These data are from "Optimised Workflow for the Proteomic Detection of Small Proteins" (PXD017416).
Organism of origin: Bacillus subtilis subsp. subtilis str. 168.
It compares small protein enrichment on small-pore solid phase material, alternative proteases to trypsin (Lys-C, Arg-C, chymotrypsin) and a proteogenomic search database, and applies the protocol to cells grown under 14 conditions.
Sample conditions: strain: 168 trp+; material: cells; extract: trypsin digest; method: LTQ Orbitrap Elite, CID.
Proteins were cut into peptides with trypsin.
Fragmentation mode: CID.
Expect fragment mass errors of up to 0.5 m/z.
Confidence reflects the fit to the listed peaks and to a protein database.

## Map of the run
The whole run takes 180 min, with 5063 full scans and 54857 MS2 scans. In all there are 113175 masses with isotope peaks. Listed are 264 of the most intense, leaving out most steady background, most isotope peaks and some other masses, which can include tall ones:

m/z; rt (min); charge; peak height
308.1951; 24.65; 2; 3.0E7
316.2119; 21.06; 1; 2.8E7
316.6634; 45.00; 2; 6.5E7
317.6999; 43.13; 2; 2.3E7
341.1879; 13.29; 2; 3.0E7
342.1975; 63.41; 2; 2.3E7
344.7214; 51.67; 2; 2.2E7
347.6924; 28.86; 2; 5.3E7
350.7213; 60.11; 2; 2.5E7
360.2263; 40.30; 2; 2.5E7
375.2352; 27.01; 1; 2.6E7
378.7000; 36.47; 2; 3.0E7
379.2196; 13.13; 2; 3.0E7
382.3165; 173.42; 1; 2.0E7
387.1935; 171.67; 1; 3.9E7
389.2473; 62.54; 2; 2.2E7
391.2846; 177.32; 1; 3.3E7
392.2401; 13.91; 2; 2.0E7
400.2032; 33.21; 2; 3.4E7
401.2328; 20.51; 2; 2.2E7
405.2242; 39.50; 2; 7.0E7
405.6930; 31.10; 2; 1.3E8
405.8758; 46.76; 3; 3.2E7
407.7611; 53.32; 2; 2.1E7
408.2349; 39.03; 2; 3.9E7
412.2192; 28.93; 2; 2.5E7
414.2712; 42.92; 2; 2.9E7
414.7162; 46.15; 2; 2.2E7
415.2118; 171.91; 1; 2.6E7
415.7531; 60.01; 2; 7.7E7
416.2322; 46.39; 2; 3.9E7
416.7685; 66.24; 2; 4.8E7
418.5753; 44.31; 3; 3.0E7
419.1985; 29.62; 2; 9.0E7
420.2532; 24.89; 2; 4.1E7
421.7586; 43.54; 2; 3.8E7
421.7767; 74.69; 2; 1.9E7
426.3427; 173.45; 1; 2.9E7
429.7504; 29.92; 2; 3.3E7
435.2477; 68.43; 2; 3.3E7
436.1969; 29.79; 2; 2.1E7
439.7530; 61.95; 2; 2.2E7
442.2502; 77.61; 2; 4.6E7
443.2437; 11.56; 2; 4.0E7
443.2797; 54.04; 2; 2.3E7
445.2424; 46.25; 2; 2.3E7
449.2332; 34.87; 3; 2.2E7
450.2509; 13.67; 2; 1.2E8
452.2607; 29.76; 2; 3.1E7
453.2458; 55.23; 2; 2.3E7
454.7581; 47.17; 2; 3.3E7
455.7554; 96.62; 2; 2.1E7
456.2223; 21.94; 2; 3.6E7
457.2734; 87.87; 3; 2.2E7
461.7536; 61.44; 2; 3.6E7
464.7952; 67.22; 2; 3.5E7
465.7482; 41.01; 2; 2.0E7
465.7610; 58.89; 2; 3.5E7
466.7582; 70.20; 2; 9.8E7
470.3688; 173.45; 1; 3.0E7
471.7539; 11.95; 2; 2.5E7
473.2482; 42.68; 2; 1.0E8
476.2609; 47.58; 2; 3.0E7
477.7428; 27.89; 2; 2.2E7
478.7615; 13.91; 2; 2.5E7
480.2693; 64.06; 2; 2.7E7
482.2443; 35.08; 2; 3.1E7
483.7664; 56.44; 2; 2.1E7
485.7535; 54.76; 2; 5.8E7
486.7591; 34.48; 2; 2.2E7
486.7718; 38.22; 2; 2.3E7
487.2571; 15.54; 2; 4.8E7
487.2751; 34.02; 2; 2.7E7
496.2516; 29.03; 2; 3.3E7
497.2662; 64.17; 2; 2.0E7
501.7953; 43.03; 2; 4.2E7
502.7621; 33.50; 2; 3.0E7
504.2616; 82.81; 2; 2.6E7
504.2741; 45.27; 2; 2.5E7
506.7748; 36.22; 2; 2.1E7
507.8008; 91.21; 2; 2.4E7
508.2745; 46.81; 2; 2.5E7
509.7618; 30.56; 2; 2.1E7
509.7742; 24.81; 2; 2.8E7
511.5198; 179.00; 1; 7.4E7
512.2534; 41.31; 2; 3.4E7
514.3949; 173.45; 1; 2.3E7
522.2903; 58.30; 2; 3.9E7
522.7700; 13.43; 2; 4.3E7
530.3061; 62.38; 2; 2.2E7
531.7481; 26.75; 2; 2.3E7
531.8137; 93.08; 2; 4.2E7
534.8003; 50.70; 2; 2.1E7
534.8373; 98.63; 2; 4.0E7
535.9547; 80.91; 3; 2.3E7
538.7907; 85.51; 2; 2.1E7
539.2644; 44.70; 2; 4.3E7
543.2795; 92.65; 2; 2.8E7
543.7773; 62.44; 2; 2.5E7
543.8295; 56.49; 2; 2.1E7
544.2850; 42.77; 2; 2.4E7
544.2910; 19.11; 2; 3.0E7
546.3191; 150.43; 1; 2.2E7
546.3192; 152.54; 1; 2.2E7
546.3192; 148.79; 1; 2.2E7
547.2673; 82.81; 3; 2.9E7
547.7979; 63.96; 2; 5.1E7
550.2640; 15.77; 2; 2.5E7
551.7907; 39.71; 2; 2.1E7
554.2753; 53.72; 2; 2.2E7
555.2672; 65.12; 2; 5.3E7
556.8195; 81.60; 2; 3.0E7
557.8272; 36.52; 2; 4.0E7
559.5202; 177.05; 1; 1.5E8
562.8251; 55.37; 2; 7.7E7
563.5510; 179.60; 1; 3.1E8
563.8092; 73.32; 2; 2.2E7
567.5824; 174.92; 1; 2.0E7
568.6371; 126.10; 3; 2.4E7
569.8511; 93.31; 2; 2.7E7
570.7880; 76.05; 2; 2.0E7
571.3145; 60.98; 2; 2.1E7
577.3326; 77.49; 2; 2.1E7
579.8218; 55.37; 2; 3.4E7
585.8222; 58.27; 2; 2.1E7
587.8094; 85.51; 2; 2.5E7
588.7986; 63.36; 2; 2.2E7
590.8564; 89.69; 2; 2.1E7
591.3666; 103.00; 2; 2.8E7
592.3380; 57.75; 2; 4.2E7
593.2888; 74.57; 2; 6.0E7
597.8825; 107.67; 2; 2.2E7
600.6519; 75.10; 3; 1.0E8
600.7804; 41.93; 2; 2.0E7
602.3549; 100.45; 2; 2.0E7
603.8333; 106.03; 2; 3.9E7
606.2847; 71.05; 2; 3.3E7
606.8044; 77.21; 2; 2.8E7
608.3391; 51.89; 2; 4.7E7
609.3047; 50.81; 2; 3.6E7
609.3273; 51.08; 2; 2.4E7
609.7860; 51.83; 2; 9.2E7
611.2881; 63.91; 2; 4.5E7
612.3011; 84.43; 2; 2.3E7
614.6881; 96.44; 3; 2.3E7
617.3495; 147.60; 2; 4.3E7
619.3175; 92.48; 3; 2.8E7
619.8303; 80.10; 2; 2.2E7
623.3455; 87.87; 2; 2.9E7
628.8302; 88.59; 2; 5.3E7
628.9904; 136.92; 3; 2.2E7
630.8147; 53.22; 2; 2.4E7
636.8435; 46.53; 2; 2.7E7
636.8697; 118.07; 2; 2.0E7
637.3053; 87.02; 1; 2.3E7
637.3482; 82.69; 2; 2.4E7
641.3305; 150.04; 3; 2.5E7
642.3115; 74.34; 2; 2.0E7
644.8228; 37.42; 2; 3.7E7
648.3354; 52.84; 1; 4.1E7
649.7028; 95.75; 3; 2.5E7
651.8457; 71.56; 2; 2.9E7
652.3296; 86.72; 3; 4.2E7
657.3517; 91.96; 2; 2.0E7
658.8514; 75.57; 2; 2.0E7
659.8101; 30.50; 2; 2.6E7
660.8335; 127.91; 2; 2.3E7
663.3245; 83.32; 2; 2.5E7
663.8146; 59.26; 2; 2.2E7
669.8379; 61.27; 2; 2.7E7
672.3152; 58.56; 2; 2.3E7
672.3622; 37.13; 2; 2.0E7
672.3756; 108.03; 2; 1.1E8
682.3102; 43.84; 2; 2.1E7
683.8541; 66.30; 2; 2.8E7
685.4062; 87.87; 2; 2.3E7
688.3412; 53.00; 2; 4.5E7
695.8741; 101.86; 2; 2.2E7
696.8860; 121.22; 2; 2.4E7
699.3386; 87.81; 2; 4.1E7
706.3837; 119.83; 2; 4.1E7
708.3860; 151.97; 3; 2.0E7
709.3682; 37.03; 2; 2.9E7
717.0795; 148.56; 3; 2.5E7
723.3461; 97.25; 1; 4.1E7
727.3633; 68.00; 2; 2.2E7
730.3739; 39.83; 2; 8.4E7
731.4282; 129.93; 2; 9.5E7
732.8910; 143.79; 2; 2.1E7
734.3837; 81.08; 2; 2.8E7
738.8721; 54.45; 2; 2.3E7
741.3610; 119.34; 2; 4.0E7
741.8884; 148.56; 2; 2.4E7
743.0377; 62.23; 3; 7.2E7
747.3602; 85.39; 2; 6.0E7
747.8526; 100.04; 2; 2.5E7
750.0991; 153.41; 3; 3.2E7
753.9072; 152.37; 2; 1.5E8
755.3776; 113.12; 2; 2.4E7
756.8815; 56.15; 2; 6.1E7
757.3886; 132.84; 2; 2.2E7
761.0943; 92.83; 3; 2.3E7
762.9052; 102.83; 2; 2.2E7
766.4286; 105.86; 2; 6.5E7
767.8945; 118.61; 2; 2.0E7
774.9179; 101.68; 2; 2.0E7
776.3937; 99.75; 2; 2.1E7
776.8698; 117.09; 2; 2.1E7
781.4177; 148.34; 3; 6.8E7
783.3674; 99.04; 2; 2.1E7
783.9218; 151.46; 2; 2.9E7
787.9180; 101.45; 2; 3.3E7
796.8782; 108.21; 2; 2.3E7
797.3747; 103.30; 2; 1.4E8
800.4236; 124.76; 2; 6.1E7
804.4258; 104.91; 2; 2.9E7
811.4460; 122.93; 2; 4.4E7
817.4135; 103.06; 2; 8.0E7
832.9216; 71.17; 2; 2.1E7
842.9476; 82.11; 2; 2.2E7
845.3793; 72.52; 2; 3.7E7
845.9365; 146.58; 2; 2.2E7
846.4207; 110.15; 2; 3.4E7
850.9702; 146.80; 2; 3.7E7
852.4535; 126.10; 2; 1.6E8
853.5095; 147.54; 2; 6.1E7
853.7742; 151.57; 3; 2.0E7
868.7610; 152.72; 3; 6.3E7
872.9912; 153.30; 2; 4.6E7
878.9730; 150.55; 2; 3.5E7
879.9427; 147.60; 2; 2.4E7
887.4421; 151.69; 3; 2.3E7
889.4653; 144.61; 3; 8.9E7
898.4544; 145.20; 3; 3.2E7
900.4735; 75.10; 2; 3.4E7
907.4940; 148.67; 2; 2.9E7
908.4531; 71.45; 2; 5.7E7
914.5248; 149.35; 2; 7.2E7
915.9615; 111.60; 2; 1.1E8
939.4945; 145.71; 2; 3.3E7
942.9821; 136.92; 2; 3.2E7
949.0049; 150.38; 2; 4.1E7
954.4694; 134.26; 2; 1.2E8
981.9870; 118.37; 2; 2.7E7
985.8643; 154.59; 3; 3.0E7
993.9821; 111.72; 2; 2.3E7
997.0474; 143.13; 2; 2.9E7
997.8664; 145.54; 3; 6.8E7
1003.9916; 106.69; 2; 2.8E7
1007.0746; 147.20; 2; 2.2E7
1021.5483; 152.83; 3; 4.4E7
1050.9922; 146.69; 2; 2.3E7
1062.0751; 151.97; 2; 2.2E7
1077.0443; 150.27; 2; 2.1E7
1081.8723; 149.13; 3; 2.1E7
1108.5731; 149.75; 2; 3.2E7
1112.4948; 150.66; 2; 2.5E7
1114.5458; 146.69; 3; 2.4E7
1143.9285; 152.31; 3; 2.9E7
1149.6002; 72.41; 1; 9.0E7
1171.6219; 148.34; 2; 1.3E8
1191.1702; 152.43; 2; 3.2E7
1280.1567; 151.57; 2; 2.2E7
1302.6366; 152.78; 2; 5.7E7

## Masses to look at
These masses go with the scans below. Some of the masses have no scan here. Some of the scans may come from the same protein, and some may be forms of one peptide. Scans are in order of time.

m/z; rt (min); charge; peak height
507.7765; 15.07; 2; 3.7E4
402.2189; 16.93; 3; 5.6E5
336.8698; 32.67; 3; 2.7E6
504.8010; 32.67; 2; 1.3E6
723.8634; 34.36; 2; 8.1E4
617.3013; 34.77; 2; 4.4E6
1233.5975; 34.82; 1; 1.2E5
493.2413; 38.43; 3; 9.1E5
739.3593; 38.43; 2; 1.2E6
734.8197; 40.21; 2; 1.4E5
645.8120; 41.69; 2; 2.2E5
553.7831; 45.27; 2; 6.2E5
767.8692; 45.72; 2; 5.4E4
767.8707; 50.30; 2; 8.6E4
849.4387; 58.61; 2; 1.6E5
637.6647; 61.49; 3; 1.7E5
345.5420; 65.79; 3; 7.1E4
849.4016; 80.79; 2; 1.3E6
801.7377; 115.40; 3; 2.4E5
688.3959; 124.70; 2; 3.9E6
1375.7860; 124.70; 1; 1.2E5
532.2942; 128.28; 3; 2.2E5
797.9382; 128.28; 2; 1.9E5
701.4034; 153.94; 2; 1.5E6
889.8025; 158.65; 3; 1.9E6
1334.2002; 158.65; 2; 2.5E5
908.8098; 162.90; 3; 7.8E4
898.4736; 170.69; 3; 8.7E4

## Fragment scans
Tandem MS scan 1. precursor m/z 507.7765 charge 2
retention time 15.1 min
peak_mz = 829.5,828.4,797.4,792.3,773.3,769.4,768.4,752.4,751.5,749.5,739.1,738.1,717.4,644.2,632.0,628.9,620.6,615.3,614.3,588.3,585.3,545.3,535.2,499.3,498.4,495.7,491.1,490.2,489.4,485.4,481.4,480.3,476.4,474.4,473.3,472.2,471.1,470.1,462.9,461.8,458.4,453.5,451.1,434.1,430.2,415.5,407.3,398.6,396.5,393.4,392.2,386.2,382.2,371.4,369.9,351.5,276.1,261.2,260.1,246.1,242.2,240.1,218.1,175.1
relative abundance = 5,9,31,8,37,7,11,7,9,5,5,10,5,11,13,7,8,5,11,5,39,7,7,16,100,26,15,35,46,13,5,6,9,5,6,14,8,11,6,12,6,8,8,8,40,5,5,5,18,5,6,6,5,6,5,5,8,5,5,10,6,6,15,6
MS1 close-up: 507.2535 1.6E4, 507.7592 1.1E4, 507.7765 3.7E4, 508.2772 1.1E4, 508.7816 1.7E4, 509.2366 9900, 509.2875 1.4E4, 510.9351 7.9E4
ID: LKEVDPDAK
Probability correct: 99%
From: UPF0741 protein YwzC (ywzC, O32280)
Ion assignments: 218.1 y2, 242.2 b2, 430.2 y4, 498.4 parent-H2O²⁺, 545.3 y5, 585.3 b5, 644.2 y6, 773.3 y7, 797.4 b7

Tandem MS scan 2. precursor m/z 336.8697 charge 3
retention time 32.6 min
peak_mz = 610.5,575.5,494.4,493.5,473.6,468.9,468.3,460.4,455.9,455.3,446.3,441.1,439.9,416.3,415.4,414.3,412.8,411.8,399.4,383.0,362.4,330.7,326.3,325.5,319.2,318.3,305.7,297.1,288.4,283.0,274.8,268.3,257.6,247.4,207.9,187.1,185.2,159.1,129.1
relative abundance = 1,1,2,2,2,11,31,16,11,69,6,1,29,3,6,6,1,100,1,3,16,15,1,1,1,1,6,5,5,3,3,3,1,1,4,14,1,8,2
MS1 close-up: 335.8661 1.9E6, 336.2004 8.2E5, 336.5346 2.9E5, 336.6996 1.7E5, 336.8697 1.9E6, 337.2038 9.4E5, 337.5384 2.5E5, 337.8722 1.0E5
ID: VSVLGHIQR
Probability correct: 99%
From: ATP-dependent 6-phosphofructokinase (pfkA, O34529)
Ion assignments: 159.1 a2, 187.1 b2, 305.7 y5²⁺, 362.4 y6²⁺, 411.8 y7²⁺, 446.3 y8-H2O²⁺, 455.3 y8²⁺

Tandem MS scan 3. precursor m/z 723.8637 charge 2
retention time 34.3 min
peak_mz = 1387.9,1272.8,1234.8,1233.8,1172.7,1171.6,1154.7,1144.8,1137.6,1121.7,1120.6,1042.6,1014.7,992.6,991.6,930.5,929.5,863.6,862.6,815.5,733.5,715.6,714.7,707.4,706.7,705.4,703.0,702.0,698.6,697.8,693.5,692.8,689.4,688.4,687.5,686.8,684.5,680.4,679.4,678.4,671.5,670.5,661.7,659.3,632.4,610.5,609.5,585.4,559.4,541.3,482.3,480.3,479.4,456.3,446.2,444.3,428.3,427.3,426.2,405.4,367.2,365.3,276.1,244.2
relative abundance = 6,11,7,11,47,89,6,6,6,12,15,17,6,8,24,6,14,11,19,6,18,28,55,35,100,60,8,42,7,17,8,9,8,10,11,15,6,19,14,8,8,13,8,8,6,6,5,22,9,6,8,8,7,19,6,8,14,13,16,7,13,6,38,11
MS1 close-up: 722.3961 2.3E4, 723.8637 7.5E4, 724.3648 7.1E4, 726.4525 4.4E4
ID: (+57.02)-RIEEETNLETR
Probability correct: 85%
Competing matches: another sequence or form (confidence 15%)
From: ATP-dependent 6-phosphofructokinase (pfkA, O34529)
Ion assignments: 276.1 y2, 367.2 y6²⁺, 405.4 y3, 428.3 a3, 456.3 b3, 585.4 b4, 632.4 y5, 714.7 parent-H2O²⁺, 733.5 y6, 815.5 b6, 862.6 y7, 863.6 y7 isotope, 929.5 b7, 930.5 b7 isotope, 991.6 y8, 992.6 y8 isotope, 1014.7 a8, 1042.6 b8, 1120.6 y9, 1121.7 y9 isotope, 1154.7 b9-NH3, 1171.6 b9, 1172.7 b9 isotope, 1233.8 y10, 1234.8 y10 isotope, 1272.8 b10

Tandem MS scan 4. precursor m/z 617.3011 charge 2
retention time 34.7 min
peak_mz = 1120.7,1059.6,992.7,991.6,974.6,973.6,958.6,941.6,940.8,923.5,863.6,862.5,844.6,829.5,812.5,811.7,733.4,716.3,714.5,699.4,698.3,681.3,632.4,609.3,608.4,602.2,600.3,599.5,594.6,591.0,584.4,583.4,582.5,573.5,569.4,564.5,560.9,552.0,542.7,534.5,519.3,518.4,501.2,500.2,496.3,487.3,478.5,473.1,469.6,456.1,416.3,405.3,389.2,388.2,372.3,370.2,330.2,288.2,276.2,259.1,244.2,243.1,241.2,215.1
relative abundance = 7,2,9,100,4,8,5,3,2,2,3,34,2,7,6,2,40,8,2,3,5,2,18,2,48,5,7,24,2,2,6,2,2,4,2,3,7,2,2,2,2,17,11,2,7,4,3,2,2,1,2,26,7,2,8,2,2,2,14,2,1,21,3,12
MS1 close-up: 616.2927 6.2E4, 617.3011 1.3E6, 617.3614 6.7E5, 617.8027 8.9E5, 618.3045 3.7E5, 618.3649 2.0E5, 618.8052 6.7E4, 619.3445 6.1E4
Against scan 3, this peptide measures about 213.13 Da lighter. Recurring here: scan 3's y2, y3, y5, y6, y7 and y8. Moved by the same mass: that scan's b3 to 243.1 (b2 here), b4 to 372.3 (b3 here), b6 to 602.2 (b5 here), b7 to 716.3 (b6 here), b8 to 829.5 (b7 here).
ID: IEEETNLETR
Probability correct: 99%
From: ATP-dependent 6-phosphofructokinase (pfkA, O34529)
Ion assignments: 215.1 a2, 243.1 b2, 276.2 y2, 372.3 b3, 405.3 y3, 487.3 y8-H2O²⁺, 496.3 y8²⁺, 501.2 b4, 518.4 y4, 519.3 y4 isotope, 560.9 y9²⁺, 584.4 b5-H2O, 602.2 b5, 608.4 parent-H2O²⁺, 632.4 y5, 698.3 b6-H2O, 716.3 b6, 733.4 y6, 812.5 b7-NH3, 829.5 b7, 862.5 y7, 863.6 y7 isotope, 941.6 b8-NH3, 958.6 b8, 973.6 y8-H2O, 991.6 y8, 992.7 y8 isotope

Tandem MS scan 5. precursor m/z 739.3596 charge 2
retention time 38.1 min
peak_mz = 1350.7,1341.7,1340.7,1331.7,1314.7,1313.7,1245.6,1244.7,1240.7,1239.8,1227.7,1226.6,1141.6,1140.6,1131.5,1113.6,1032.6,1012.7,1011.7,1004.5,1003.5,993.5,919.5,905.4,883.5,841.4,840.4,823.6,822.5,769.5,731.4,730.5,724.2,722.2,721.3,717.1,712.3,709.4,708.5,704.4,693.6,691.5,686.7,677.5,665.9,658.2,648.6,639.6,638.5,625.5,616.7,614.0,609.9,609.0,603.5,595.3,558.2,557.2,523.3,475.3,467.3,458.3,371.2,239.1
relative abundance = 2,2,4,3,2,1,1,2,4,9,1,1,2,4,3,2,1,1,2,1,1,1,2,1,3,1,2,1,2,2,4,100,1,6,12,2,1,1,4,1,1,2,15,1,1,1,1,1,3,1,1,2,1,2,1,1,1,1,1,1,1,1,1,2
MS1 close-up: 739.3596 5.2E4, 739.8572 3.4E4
ID: HTVEQNMYQLSK
Probability correct: 99%
From: ATP-dependent 6-phosphofructokinase (pfkA, O34529)
Ion assignments: 239.1 b2, 638.5 y5, 639.6 y5 isotope, 730.5 parent-H2O²⁺, 883.5 y7, 1011.7 y8, 1012.7 y8 isotope, 1131.5 b9, 1140.6 y9, 1141.6 y9 isotope, 1239.8 y10, 1240.7 y10 isotope, 1244.7 b10, 1245.6 b10 isotope, 1331.7 b11, 1340.7 y11, 1341.7 y11 isotope

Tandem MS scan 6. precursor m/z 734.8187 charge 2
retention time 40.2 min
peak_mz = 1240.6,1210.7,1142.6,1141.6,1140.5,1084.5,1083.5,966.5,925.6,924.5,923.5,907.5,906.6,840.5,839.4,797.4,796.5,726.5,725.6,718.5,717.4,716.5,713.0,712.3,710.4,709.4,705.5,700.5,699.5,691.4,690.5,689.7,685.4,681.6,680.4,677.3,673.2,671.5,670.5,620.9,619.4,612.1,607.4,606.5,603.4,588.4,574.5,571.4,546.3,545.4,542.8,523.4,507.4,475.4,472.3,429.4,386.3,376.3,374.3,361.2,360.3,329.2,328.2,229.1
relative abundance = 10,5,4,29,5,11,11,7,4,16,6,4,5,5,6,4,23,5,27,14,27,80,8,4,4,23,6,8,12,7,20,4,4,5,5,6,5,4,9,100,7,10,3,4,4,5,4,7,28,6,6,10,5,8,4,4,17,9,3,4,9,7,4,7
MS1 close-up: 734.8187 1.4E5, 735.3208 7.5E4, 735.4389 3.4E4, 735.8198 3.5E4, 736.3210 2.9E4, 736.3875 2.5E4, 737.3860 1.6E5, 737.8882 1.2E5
ID: VEVGC(+57.02)QSYC(+57.02)GPGR
Probability correct: 99%
From: UPF0741 protein YwzC (ywzC, O32280)
Ion assignments: 229.1 b2, 328.2 b3, 329.2 y3, 386.3 y4, 542.8 y9²⁺, 545.4 b5, 546.3 y5, 571.4 y10²⁺, 612.1 y11-H2O²⁺, 620.9 y11²⁺, 685.4 y12²⁺, 709.4 y6, 710.4 y6 isotope, 796.5 y7, 797.4 y7 isotope, 923.5 b8, 924.5 y8, 925.6 y8 isotope, 1083.5 b9, 1084.5 y9, 1140.5 b10, 1141.6 y10, 1142.6 y10 isotope, 1240.6 y11

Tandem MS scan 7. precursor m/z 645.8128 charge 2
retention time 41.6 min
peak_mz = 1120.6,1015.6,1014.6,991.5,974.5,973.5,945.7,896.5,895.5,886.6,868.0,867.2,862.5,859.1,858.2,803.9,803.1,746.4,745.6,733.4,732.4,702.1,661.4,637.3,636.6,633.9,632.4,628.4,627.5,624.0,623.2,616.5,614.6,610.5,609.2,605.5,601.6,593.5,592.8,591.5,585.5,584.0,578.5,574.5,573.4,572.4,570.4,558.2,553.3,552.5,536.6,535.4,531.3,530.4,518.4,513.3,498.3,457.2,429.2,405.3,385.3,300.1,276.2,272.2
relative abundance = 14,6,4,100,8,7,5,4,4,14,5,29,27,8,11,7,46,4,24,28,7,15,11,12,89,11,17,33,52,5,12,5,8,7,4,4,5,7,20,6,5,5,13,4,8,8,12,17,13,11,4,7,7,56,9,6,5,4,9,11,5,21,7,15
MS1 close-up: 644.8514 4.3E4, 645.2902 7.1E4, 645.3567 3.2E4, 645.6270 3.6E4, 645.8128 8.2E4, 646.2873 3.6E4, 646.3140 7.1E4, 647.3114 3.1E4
Compared with scan 4, the neutral mass is about 57.02 Da heavier. Recurring here: that scan's y2, y3, y4, y5, y6, y7 and y8. Moved by the same mass: that scan's b2 to 300.1, b3 to 429.2, b4 to 558.2, b7 to 886.6, b8 to 1015.6.
ID: (+57.02)-IEEETNLETR
Probability correct: 75%
Competing matches: another sequence or form (confidence 25%)
From: ATP-dependent 6-phosphofructokinase (pfkA, O34529), if the peptide is right
Ion assignments: 272.2 a2, 276.2 y2, 300.1 b2, 405.3 y3, 429.2 b3, 518.4 y4, 530.4 a4, 558.2 b4, 632.4 y5, 636.6 parent-H2O²⁺, 733.4 y6, 862.5 y7, 886.6 b7, 973.5 y8-H2O, 974.5 y8-NH3, 991.5 y8, 1015.6 b8, 1120.6 y9

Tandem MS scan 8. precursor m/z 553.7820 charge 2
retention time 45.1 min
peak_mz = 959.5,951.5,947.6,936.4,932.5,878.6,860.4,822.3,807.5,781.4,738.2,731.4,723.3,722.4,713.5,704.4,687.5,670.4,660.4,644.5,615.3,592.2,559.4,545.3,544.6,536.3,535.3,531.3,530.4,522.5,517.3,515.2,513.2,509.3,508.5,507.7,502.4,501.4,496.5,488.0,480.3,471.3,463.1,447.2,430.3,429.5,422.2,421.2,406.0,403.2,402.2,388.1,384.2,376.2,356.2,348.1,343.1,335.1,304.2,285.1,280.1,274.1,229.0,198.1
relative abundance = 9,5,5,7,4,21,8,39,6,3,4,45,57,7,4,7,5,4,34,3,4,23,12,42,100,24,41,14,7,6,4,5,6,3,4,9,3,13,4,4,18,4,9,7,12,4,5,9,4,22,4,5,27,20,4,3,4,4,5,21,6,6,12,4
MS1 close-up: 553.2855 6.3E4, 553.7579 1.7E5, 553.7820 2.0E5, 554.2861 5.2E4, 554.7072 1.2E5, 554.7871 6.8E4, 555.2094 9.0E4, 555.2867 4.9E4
ID: (+57.02)-GNFATGVVER
Probability correct: 50%
Competing matches: another sequence or form (confidence 50%)
From: Uncharacterized protein YqhY (yqhY, P54519), if the peptide is right
Ion assignments: 229.0 b2, 280.1 y5²⁺, 304.2 y2, 348.1 a3, 376.2 b3, 403.2 y3, 430.3 b4-NH3, 447.2 b4, 531.3 b5-NH3, 544.6 parent-H2O²⁺, 559.4 y5, 660.4 y6, 704.4 b7, 713.5 y7-H2O, 731.4 y7, 860.4 y8-H2O, 878.6 y8, 932.5 b9

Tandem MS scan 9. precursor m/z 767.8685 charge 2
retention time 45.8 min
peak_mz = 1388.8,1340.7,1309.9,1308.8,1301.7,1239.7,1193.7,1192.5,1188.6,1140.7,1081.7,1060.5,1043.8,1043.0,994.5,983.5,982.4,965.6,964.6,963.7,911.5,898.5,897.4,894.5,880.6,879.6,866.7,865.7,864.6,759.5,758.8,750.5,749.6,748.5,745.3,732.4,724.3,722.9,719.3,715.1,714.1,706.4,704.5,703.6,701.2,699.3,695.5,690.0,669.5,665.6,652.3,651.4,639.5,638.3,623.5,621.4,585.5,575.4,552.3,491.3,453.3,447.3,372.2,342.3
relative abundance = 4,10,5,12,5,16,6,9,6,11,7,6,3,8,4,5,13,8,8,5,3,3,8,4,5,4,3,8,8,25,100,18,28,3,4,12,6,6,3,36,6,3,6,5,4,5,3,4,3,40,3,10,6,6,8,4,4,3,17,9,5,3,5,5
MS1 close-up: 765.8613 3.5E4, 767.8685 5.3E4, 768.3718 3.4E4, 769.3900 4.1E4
Against scan 5, this peptide measures about 57.02 Da heavier. Shared peaks include scan 5's y5, y9, y10 and y11. Shifted by that mass: that scan's b9 to 1188.6, b10 to 1301.7, b11 to 1388.8.
ID: (+57.02)-HTVEQNMYQLSK
Probability correct: 50%
Competing matches: H(+57.02)TVEQNMYQLSK (confidence 20%); another sequence or form (confidence 30%)
The site of the modification is ambiguous.
From: ATP-dependent 6-phosphofructokinase (pfkA, O34529), if the peptide is right
Ion assignments, assuming the first: 621.4 y5-NH3, 638.3 y5, 651.4 b10²⁺, 748.5 b6-H2O, 758.8 parent-H2O²⁺, 879.6 b7-H2O, 897.4 b7, 898.5 b7 isotope, 994.5 y8-NH3, 1060.5 b8, 1140.7 y9, 1188.6 b9, 1239.7 y10, 1301.7 b10, 1340.7 y11, 1388.8 b11

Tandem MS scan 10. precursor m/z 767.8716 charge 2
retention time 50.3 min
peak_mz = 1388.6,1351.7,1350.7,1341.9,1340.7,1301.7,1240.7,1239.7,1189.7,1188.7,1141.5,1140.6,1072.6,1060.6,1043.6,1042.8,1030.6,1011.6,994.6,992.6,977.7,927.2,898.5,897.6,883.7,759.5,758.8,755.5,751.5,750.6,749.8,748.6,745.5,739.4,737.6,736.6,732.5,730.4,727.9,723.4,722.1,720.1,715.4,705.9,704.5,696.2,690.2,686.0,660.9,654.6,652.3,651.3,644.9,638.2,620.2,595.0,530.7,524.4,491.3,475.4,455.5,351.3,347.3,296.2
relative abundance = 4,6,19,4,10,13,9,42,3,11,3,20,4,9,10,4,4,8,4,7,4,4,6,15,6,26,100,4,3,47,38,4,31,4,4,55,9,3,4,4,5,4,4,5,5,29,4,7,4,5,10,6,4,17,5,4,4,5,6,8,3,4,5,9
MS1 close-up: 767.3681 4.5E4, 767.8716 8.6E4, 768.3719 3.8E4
ID: (+57.02)-HTVEQNMYQLSK
Probability correct: 50%
Competing matches: H(+57.02)TVEQNMYQLSK (confidence 40%)
The site of the modification is ambiguous.
From: ATP-dependent 6-phosphofructokinase (pfkA, O34529)
Ion assignments, assuming the first: 296.2 b2, 347.3 y3, 475.4 y4, 524.4 b4, 652.3 b5, 758.8 parent-H2O²⁺, 897.6 b7, 898.5 b7 isotope, 1011.6 y8, 1043.6 b8-NH3, 1060.6 b8, 1140.6 y9, 1141.5 y9 isotope, 1188.7 b9, 1189.7 b9 isotope, 1239.7 y10, 1240.7 y10 isotope, 1301.7 b10, 1340.7 y11, 1341.9 y11 isotope, 1388.6 b11

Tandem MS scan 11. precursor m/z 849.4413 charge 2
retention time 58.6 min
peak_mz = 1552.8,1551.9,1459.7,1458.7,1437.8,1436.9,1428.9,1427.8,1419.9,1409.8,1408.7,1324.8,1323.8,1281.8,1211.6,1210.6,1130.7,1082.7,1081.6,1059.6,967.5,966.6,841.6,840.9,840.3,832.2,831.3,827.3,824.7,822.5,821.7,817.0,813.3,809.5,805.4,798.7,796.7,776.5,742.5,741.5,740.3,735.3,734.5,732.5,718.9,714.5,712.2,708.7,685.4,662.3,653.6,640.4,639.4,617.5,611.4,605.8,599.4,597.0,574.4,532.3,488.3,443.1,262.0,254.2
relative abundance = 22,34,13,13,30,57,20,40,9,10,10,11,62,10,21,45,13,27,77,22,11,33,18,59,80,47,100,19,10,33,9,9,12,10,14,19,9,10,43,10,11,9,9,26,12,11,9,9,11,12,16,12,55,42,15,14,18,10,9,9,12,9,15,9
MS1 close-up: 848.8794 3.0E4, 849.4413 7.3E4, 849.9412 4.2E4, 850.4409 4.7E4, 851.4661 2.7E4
ID: NRPLSAPTEDELIDK
Probability correct: 99%
From: UPF0741 protein YwzC (ywzC, O32280)
Ion assignments: 254.2 b2-NH3, 488.3 y4, 599.4 y5-H2O, 611.4 a6, 617.5 y5, 639.4 b6, 640.4 b6 isotope, 714.5 y6-H2O or y13²⁺, 732.5 y6, 776.5 b14²⁺, 809.5 a8, 840.3 parent-H2O²⁺, 966.6 b9, 967.5 b9 isotope, 1059.6 y9, 1081.6 b10, 1082.7 b10 isotope, 1130.7 y10, 1210.6 b11, 1211.6 b11 isotope, 1323.8 b12, 1324.8 b12 isotope, 1409.8 y13-H2O, 1427.8 y13, 1428.9 y13 isotope, 1436.9 b13, 1437.8 b13 isotope, 1551.9 b14, 1552.8 b14 isotope

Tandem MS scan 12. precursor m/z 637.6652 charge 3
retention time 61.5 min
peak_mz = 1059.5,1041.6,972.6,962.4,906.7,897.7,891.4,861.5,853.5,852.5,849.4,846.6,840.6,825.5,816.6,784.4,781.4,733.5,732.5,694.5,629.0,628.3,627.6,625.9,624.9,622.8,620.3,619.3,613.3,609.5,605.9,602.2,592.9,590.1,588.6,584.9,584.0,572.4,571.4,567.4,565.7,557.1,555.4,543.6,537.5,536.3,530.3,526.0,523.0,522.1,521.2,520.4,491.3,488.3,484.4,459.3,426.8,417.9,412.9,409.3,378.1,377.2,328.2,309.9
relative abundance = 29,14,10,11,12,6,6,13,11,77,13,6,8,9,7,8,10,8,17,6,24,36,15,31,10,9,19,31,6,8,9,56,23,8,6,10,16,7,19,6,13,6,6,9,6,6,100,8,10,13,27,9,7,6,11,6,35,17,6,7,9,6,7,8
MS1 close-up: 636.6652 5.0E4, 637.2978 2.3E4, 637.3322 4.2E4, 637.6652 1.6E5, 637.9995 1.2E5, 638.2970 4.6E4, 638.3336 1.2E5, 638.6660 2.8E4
Compared with scan 11, the neutral mass is about 213.11 Da heavier. Recurring here: that scan's y4, y6 and y9. Shifted by that mass: scan 11's b6 to 852.5 (b8 here).
ID: VNNRPLSAPTEDELIDK
Probability correct: 99%
From: UPF0741 protein YwzC (ywzC, O32280)
Ion assignments: 328.2 b3, 417.9 b8-H2O²⁺, 426.8 b8²⁺, 484.4 b4, 488.3 y4, 526.0 b10²⁺, 530.3 y9²⁺, 565.7 y10²⁺, 609.5 y11²⁺, 694.5 b6, 732.5 y6, 733.5 y6 isotope, 781.4 b7, 816.6 b15-H2O²⁺, 825.5 b15²⁺, 840.6 y15-H2O²⁺, 849.4 y15²⁺, 852.5 b8, 853.5 b8 isotope, 861.5 y7, 897.7 y16-H2O²⁺, 906.7 y16²⁺, 962.4 y8, 1059.5 y9

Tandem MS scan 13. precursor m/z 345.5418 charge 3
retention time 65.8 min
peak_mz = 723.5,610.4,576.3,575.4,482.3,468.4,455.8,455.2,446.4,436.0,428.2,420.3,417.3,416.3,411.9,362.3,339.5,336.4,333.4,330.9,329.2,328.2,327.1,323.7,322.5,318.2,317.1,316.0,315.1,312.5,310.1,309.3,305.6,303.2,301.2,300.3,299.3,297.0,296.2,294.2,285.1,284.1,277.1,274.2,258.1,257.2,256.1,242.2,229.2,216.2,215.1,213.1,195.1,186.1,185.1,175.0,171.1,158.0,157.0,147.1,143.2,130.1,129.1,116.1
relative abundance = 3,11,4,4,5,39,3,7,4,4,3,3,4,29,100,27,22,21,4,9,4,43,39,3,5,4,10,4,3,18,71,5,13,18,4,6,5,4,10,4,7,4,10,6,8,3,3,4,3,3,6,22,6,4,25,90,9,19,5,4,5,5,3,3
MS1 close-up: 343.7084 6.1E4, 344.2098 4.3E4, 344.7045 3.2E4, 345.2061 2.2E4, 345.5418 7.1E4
Compared with scan 2, the neutral mass is about 26.02 Da heavier. Recurring here: that scan's y5²⁺, y6²⁺ and y7²⁺.
ID: (+26.02)-VSVLGHIQR
Probability correct: 85%
Competing matches: another sequence or form (confidence 15%)
From: ATP-dependent 6-phosphofructokinase (pfkA, O34529)
Ion assignments: 158.0 y1-NH3, 175.0 y1, 185.1 a2 or y4³⁺, 195.1 b2-H2O, 213.1 b2 or b4²⁺, 277.1 y4²⁺, 294.2 b3-H2O, 303.2 y2, 305.6 y5²⁺, 310.1 b6²⁺, 339.5 parent-H2O³⁺, 362.3 y6²⁺, 411.9 y7²⁺, 416.3 y3, 417.3 y3 isotope, 482.3 b5, 610.4 y5, 723.5 y6

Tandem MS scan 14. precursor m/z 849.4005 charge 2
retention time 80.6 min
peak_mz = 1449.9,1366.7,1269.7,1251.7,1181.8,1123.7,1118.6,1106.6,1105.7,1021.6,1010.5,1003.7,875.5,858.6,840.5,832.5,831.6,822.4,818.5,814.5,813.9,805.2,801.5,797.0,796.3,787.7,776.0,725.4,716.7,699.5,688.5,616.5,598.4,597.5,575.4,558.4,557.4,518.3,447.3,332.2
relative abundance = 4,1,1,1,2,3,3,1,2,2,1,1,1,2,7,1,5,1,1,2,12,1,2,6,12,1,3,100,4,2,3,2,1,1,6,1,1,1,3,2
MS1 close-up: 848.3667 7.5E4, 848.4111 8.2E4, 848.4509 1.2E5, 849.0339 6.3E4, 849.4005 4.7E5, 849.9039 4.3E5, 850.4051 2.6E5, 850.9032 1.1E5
ID: unassigned

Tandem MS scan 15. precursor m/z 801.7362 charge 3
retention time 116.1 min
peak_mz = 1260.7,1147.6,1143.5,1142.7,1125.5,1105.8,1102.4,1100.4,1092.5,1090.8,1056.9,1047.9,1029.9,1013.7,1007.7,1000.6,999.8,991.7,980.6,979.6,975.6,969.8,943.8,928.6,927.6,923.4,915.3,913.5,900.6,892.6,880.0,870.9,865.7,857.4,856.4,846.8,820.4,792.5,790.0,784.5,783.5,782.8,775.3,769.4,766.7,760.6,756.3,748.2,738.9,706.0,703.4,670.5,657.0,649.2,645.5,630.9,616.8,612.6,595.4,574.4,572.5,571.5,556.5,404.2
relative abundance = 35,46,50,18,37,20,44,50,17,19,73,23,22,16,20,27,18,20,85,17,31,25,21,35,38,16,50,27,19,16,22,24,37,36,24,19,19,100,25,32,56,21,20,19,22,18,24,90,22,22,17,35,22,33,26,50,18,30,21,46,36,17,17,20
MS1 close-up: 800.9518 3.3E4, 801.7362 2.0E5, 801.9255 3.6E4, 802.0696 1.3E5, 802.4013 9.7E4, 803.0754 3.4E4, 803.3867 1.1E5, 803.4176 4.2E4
ID: AIYHDVEVYGIYN(+0.98)GYAGLISGK
Probability correct: 98%
From: ATP-dependent 6-phosphofructokinase (pfkA, O34529)
Ion assignments: 404.2 y4, 572.5 y11²⁺, 574.4 y6, 630.9 b11²⁺, 645.5 y7, 738.9 y14²⁺, 865.7 y9, 870.9 b15-H2O²⁺, 880.0 b15²⁺, 915.3 b16²⁺, 927.6 b8, 980.6 y10, 991.7 b18-H2O²⁺, 1000.6 b18²⁺, 1056.9 b19²⁺, 1100.4 b20²⁺, 1143.5 y11, 1147.6 b10, 1260.7 b11

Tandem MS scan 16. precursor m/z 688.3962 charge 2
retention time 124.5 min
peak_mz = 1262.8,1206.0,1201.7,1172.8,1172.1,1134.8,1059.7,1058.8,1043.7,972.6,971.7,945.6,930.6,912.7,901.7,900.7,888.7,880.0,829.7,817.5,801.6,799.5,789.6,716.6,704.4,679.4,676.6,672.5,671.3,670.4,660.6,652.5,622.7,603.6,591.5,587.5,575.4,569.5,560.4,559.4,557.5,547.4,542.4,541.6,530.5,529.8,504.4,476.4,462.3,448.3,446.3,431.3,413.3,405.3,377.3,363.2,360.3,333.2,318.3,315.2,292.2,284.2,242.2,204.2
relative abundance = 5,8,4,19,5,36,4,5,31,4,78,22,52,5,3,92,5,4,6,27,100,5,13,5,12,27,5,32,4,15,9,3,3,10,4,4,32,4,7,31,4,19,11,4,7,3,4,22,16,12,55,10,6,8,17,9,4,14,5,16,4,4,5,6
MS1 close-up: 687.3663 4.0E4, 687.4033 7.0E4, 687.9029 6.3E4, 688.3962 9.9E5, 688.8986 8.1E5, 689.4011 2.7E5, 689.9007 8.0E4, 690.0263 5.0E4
ID: LGAYAVELLLEGK
Probability correct: 99%
From: ATP-dependent 6-phosphofructokinase (pfkA, O34529)
Ion assignments: 204.2 y2, 242.2 b3, 315.2 y3-H2O, 333.2 y3, 377.3 a4, 405.3 b4, 446.3 y4, 448.3 a5, 476.4 b5, 542.4 y5-NH3, 547.4 a6, 557.5 b6-H2O, 559.4 y5, 560.4 y5 isotope, 575.4 b6, 603.6 y11²⁺, 672.5 y6, 679.4 parent-H2O²⁺, 704.4 b7, 789.6 a8, 799.5 b8-H2O, 801.6 y7, 817.5 b8, 900.7 y8, 901.7 y8 isotope, 912.7 b9-H2O, 930.6 b9, 971.7 y9, 972.6 y9 isotope, 1043.7 b10, 1134.8 y10, 1172.8 b11, 1201.7 a12, 1262.8 y12

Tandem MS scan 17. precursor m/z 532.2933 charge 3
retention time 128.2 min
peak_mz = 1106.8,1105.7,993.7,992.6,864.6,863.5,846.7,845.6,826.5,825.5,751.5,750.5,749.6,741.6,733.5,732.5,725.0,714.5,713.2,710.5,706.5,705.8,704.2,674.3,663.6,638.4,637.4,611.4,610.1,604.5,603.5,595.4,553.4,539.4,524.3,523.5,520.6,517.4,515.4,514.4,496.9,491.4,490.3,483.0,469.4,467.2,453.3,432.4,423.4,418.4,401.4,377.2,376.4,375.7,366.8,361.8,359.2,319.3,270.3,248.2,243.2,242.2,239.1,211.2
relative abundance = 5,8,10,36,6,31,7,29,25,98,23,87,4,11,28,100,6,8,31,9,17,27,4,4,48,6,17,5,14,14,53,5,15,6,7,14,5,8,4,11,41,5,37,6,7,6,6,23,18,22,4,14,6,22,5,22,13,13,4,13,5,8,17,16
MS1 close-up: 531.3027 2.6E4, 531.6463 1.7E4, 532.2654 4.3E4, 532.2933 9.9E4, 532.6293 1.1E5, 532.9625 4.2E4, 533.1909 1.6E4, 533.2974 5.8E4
ID: (+57.02)-LVDHDIIEILETK
Probability correct: 50%
Competing matches: another sequence or form (confidence 50%)
From: ATP-dependent 6-phosphofructokinase (pfkA, O34529), if the peptide is right
Ion assignments: 242.2 a2, 248.2 y2, 270.3 b2, 319.3 b5²⁺, 359.2 y3-H2O, 375.7 b6²⁺, 377.2 y3, 423.4 y7²⁺ or b7-H2O²⁺, 432.4 b7²⁺, 490.3 y4, 491.4 y4 isotope, 496.9 b8²⁺, 553.4 b9²⁺, 603.5 y5, 604.5 y5 isotope, 610.1 b10²⁺, 637.4 b5, 638.4 b5 isotope, 663.6 y11²⁺, 713.2 y12²⁺, 714.5 y6-H2O, 725.0 b12²⁺, 732.5 y6, 733.5 y6 isotope, 750.5 b6, 751.5 b6 isotope, 845.6 y7, 846.7 y7 isotope, 863.5 b7, 864.6 b7 isotope, 992.6 b8, 993.7 b8 isotope, 1105.7 b9, 1106.8 b9 isotope

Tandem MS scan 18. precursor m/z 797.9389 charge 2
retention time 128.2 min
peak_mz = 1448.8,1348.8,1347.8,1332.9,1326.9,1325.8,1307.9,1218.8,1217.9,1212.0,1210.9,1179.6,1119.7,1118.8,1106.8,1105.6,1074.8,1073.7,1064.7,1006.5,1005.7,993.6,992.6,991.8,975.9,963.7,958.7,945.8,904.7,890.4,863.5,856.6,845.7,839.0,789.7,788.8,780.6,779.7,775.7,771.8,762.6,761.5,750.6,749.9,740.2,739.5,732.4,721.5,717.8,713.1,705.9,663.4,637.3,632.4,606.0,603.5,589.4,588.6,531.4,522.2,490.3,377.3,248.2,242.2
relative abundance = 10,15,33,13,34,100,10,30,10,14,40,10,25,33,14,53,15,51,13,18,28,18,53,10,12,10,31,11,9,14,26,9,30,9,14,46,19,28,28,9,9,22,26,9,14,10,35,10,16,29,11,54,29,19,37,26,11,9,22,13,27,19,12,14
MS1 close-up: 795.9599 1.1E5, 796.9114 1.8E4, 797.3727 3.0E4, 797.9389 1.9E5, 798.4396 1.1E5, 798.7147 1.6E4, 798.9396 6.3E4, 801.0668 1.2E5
ID: (+57.02)-LVDHDIIEILETK
Probability correct: 85%
Competing matches: another sequence or form (confidence 15%)
From: ATP-dependent 6-phosphofructokinase (pfkA, O34529)
Ion assignments: 242.2 a2, 248.2 y2, 377.3 y3, 490.3 y4, 522.2 b4, 603.5 y5, 606.0 y10²⁺, 637.3 b5, 663.4 y11²⁺, 713.1 y12²⁺, 732.4 y6, 750.6 b6, 788.8 parent-H2O²⁺, 845.7 y7, 863.5 b7, 958.7 y8, 992.6 b8, 993.6 b8 isotope, 1073.7 y9, 1074.8 y9 isotope, 1105.6 b9, 1106.8 b9 isotope, 1210.9 y10, 1212.0 y10 isotope, 1218.8 b10, 1325.8 y11, 1326.9 y11 isotope, 1347.8 b11, 1348.8 b11 isotope, 1448.8 b12

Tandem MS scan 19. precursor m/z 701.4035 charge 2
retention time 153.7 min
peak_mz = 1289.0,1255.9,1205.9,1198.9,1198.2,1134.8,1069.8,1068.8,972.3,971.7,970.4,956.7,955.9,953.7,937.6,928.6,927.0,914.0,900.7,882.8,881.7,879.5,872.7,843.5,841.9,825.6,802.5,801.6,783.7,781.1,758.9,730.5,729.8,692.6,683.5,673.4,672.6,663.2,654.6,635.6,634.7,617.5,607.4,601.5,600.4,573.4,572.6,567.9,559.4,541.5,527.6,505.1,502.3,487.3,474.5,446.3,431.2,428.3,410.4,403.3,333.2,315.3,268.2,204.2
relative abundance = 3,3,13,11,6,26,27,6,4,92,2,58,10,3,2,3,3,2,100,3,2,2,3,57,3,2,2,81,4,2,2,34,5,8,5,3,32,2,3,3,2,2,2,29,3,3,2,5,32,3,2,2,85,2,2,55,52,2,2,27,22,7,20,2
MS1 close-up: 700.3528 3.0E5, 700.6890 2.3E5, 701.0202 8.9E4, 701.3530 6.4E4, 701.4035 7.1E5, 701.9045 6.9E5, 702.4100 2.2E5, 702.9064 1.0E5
Relative to scan 16, the neutral mass is about 26.01 Da heavier. The peaks in common include scan 16's y3, y4, y5, y6, y7, y8, y9 and y10. Shifted by that mass: scan 16's b3 to 268.2, b4 to 431.2, b5 to 502.3, b6 to 601.5, b7 to 730.5.
ID: (+26.02)-LGAYAVELLLEGK
Probability correct: 90%
From: ATP-dependent 6-phosphofructokinase (pfkA, O34529)
Ion assignments: 204.2 y2, 268.2 b3, 315.3 y3-H2O, 333.2 y3, 403.3 a4, 428.3 y4-H2O, 431.2 b4, 446.3 y4, 474.5 a5, 502.3 b5, 541.5 y5-H2O, 559.4 y5, 567.9 y10²⁺, 573.4 a6, 601.5 b6, 654.6 y6-H2O, 672.6 y6, 673.4 y6 isotope, 692.6 parent-H2O²⁺, 730.5 b7, 783.7 y7-H2O, 801.6 y7, 802.5 y7 isotope, 825.6 b8-H2O, 843.5 b8, 882.8 y8-H2O, 900.7 y8, 928.6 a9, 953.7 y9-H2O, 956.7 b9, 971.7 y9, 1069.8 b10, 1134.8 y10, 1198.9 b11, 1205.9 y11, 1255.9 b12

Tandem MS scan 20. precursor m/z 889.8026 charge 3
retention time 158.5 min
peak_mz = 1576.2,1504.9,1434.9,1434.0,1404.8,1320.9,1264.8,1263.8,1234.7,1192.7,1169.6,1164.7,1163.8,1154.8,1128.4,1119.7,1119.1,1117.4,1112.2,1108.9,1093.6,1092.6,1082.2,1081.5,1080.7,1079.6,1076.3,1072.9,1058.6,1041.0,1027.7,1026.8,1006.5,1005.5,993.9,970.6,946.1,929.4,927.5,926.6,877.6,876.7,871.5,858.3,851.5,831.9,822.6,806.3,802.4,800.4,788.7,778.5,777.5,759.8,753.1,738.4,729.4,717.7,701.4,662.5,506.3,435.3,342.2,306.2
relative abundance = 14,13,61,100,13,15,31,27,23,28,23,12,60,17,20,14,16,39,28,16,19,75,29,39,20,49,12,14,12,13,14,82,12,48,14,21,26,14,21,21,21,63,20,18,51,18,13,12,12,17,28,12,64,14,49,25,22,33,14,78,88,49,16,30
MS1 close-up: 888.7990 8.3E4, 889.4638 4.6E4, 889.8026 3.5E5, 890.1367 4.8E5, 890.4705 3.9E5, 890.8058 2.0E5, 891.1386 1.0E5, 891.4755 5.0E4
ID: VEIAPEVIEVIAGIAASEVDGVAEMR
Probability correct: 99%
From: Uncharacterized protein YqhY (yqhY, P54519)
Ion assignments: 306.2 y2, 342.2 b3, 435.3 y3, 506.3 y4, 662.5 y6, 717.7 b14²⁺, 738.4 b7 or y15²⁺, 753.1 b15²⁺, 777.5 y7, 778.5 y7 isotope, 788.7 b16²⁺, 851.5 b8, 876.7 y8, 877.6 y8 isotope, 946.1 b19²⁺, 1005.5 y9, 1006.5 y9 isotope, 1072.9 b22-H2O²⁺, 1079.6 b10 or y21²⁺, 1081.5 b22²⁺, 1092.6 y10, 1093.6 y10 isotope, 1117.4 b23²⁺, 1128.4 y22²⁺, 1154.8 y23-H2O²⁺, 1163.8 y23²⁺ or y11, 1192.7 b11, 1234.7 y12, 1263.8 b12, 1320.9 b13, 1404.8 y14, 1434.0 b14, 1434.9 b14 isotope, 1504.9 b15

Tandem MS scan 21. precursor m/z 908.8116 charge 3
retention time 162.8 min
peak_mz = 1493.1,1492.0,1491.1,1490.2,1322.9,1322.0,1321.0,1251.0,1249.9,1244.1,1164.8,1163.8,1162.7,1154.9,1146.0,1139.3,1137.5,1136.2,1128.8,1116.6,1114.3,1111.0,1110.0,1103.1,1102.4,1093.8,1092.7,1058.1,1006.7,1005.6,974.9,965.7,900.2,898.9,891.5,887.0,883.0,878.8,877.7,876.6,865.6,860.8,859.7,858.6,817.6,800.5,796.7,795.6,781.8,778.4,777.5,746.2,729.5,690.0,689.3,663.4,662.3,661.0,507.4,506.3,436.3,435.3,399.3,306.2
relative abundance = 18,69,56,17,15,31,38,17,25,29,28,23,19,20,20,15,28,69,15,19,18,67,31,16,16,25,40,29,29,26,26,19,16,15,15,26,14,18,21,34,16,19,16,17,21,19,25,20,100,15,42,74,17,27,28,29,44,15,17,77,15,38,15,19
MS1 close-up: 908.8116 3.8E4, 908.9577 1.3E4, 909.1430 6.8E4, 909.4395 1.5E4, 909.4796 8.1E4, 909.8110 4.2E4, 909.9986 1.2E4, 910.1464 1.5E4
ID: (+57.02)-VEIAPEVIEVIAGIAASEVDGVAEMR
Probability correct: 50%
Competing matches: VE(+57.02)IAPEVIEVIAGIAASEVDGVAEMR (confidence 10%); another sequence or form (confidence 40%)
The site of the modification is ambiguous.
From: Uncharacterized protein YqhY (yqhY, P54519), if the peptide is right
Ion assignments, assuming the first: 306.2 y2, 399.3 b3, 435.3 y3, 436.3 y3 isotope, 506.3 y4, 507.4 y4 isotope, 662.3 y6, 746.2 b14²⁺, 777.5 y7, 778.4 y7 isotope, 781.8 b15²⁺, 795.6 b7, 858.6 y8-H2O, 860.8 b17²⁺, 876.6 y8, 877.7 y8 isotope, 900.2 y18-H2O²⁺, 965.7 y19²⁺ or b19-H2O²⁺, 974.9 b19²⁺, 1005.6 y9, 1092.7 y10, 1093.8 y10 isotope, 1110.0 b22²⁺, 1146.0 b23²⁺, 1154.9 y23-H2O²⁺, 1163.8 y11 or y23²⁺, 1249.9 b11, 1251.0 b11 isotope, 1321.0 b12, 1322.0 b12 isotope, 1491.1 b14

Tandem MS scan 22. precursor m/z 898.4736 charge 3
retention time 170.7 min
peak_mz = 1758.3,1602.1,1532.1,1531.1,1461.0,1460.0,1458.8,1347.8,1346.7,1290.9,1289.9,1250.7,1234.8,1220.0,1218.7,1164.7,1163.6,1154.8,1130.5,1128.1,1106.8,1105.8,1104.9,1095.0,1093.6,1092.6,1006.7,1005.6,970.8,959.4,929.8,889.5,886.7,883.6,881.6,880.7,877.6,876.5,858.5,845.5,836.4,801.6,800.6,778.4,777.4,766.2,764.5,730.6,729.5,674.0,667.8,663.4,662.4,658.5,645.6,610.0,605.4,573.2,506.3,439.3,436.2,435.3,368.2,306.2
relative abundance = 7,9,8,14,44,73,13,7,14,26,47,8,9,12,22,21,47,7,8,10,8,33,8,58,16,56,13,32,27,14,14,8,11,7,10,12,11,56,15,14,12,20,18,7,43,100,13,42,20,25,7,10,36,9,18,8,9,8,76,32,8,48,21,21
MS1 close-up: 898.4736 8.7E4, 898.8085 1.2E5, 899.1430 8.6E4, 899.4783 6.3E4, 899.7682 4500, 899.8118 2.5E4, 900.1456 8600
Relative to scan 20, the neutral mass is about 26.01 Da heavier. Recurring here: scan 20's y4, y6, y7, y8, y9, y10, y12 and y22²⁺. Shifted by that mass: scan 20's b3 to 368.2, b11 to 1218.7, b12 to 1289.9, b13 to 1346.7, b14 to 1460.0.
ID: (+26.02)-VEIAPEVIEVIAGIAASEVDGVAEMR
Probability correct: 85%
Competing matches: another sequence or form (confidence 15%)
From: Uncharacterized protein YqhY (yqhY, P54519)
Ion assignments: 306.2 y2, 368.2 b3, 435.3 y3, 436.2 y3 isotope, 439.3 b4, 506.3 y4, 605.4 y5, 610.0 b11²⁺, 645.6 b12²⁺, 662.4 y6, 663.4 y6 isotope, 674.0 b13²⁺, 729.5 y15-H2O²⁺, 730.6 b14²⁺, 764.5 b7, 766.2 b15²⁺, 777.4 y7, 778.4 y7 isotope, 801.6 b16²⁺, 845.5 b17²⁺, 858.5 y8-H2O, 876.5 y8, 959.4 b19²⁺, 1005.6 y9, 1006.7 y9 isotope, 1092.6 y10, 1093.6 y10 isotope, 1095.0 b22²⁺, 1105.8 b10, 1106.8 b10 isotope, 1128.1 y22²⁺, 1130.5 b23²⁺, 1154.8 y23-H2O²⁺, 1163.6 y11, 1164.7 y11 isotope, 1218.7 b11, 1220.0 y24²⁺, 1234.8 y12, 1289.9 b12, 1290.9 b12 isotope, 1346.7 b13, 1458.8 y15-NH3, 1460.0 b14, 1461.0 b14 isotope, 1531.1 b15, 1532.1 b15 isotope, 1602.1 b16

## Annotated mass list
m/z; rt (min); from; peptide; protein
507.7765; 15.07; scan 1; LKEVDPDAK; ywzC
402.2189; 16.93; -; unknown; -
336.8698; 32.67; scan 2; VSVLGHIQR; pfkA
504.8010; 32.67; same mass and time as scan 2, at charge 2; VSVLGHIQR; pfkA
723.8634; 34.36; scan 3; (+57.02)-RIEEETNLETR; pfkA
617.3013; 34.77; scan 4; IEEETNLETR; pfkA
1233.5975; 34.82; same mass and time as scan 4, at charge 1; IEEETNLETR; pfkA
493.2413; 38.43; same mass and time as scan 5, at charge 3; HTVEQNMYQLSK; pfkA
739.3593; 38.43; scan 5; HTVEQNMYQLSK; pfkA
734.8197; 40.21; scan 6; VEVGC(+57.02)QSYC(+57.02)GPGR; ywzC
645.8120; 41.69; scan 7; (+57.02)-IEEETNLETR (uncertain); pfkA, if the peptide is right
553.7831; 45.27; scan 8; (+57.02)-GNFATGVVER (only a guess); yqhY, if the peptide is right
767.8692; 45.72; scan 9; (+57.02)-HTVEQNMYQLSK (uncertain); pfkA, if the peptide is right
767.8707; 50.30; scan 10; (+57.02)-HTVEQNMYQLSK (site uncertain); pfkA
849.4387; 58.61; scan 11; NRPLSAPTEDELIDK; ywzC
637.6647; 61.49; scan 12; VNNRPLSAPTEDELIDK; ywzC
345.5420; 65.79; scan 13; (+26.02)-VSVLGHIQR; pfkA
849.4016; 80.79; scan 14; unknown; -
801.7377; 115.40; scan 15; AIYHDVEVYGIYN(+0.98)GYAGLISGK; pfkA
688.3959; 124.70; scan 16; LGAYAVELLLEGK; pfkA
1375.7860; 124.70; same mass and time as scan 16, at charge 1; LGAYAVELLLEGK; pfkA
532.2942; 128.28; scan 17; (+57.02)-LVDHDIIEILETK (uncertain); pfkA, if the peptide is right
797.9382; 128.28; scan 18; (+57.02)-LVDHDIIEILETK; pfkA
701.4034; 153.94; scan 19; (+26.02)-LGAYAVELLLEGK; pfkA
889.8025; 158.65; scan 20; VEIAPEVIEVIAGIAASEVDGVAEMR; yqhY
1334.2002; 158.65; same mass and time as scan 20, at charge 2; VEIAPEVIEVIAGIAASEVDGVAEMR; yqhY
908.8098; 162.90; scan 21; (+57.02)-VEIAPEVIEVIAGIAASEVDGVAEMR (only a guess); yqhY, if the peptide is right
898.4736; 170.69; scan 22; (+26.02)-VEIAPEVIEVIAGIAASEVDGVAEMR; yqhY

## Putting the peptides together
- Scans 1, 6, 11 and 12: 4 peptides of UPF0741 protein YwzC (ywzC, O32280). These scans cover residues 23-44 and 51-67 of its 74 residues.
- Scans 2, 3, 4, 5, 10, 13, 15, 16, 18 and 19: 7 peptides of ATP-dependent 6-phosphofructokinase (pfkA, O34529). These scans cover residues 27-48, 233-252, 267-279 and 291-315 of its 319 residues. Scans 7, 9 and 17 may belong here too.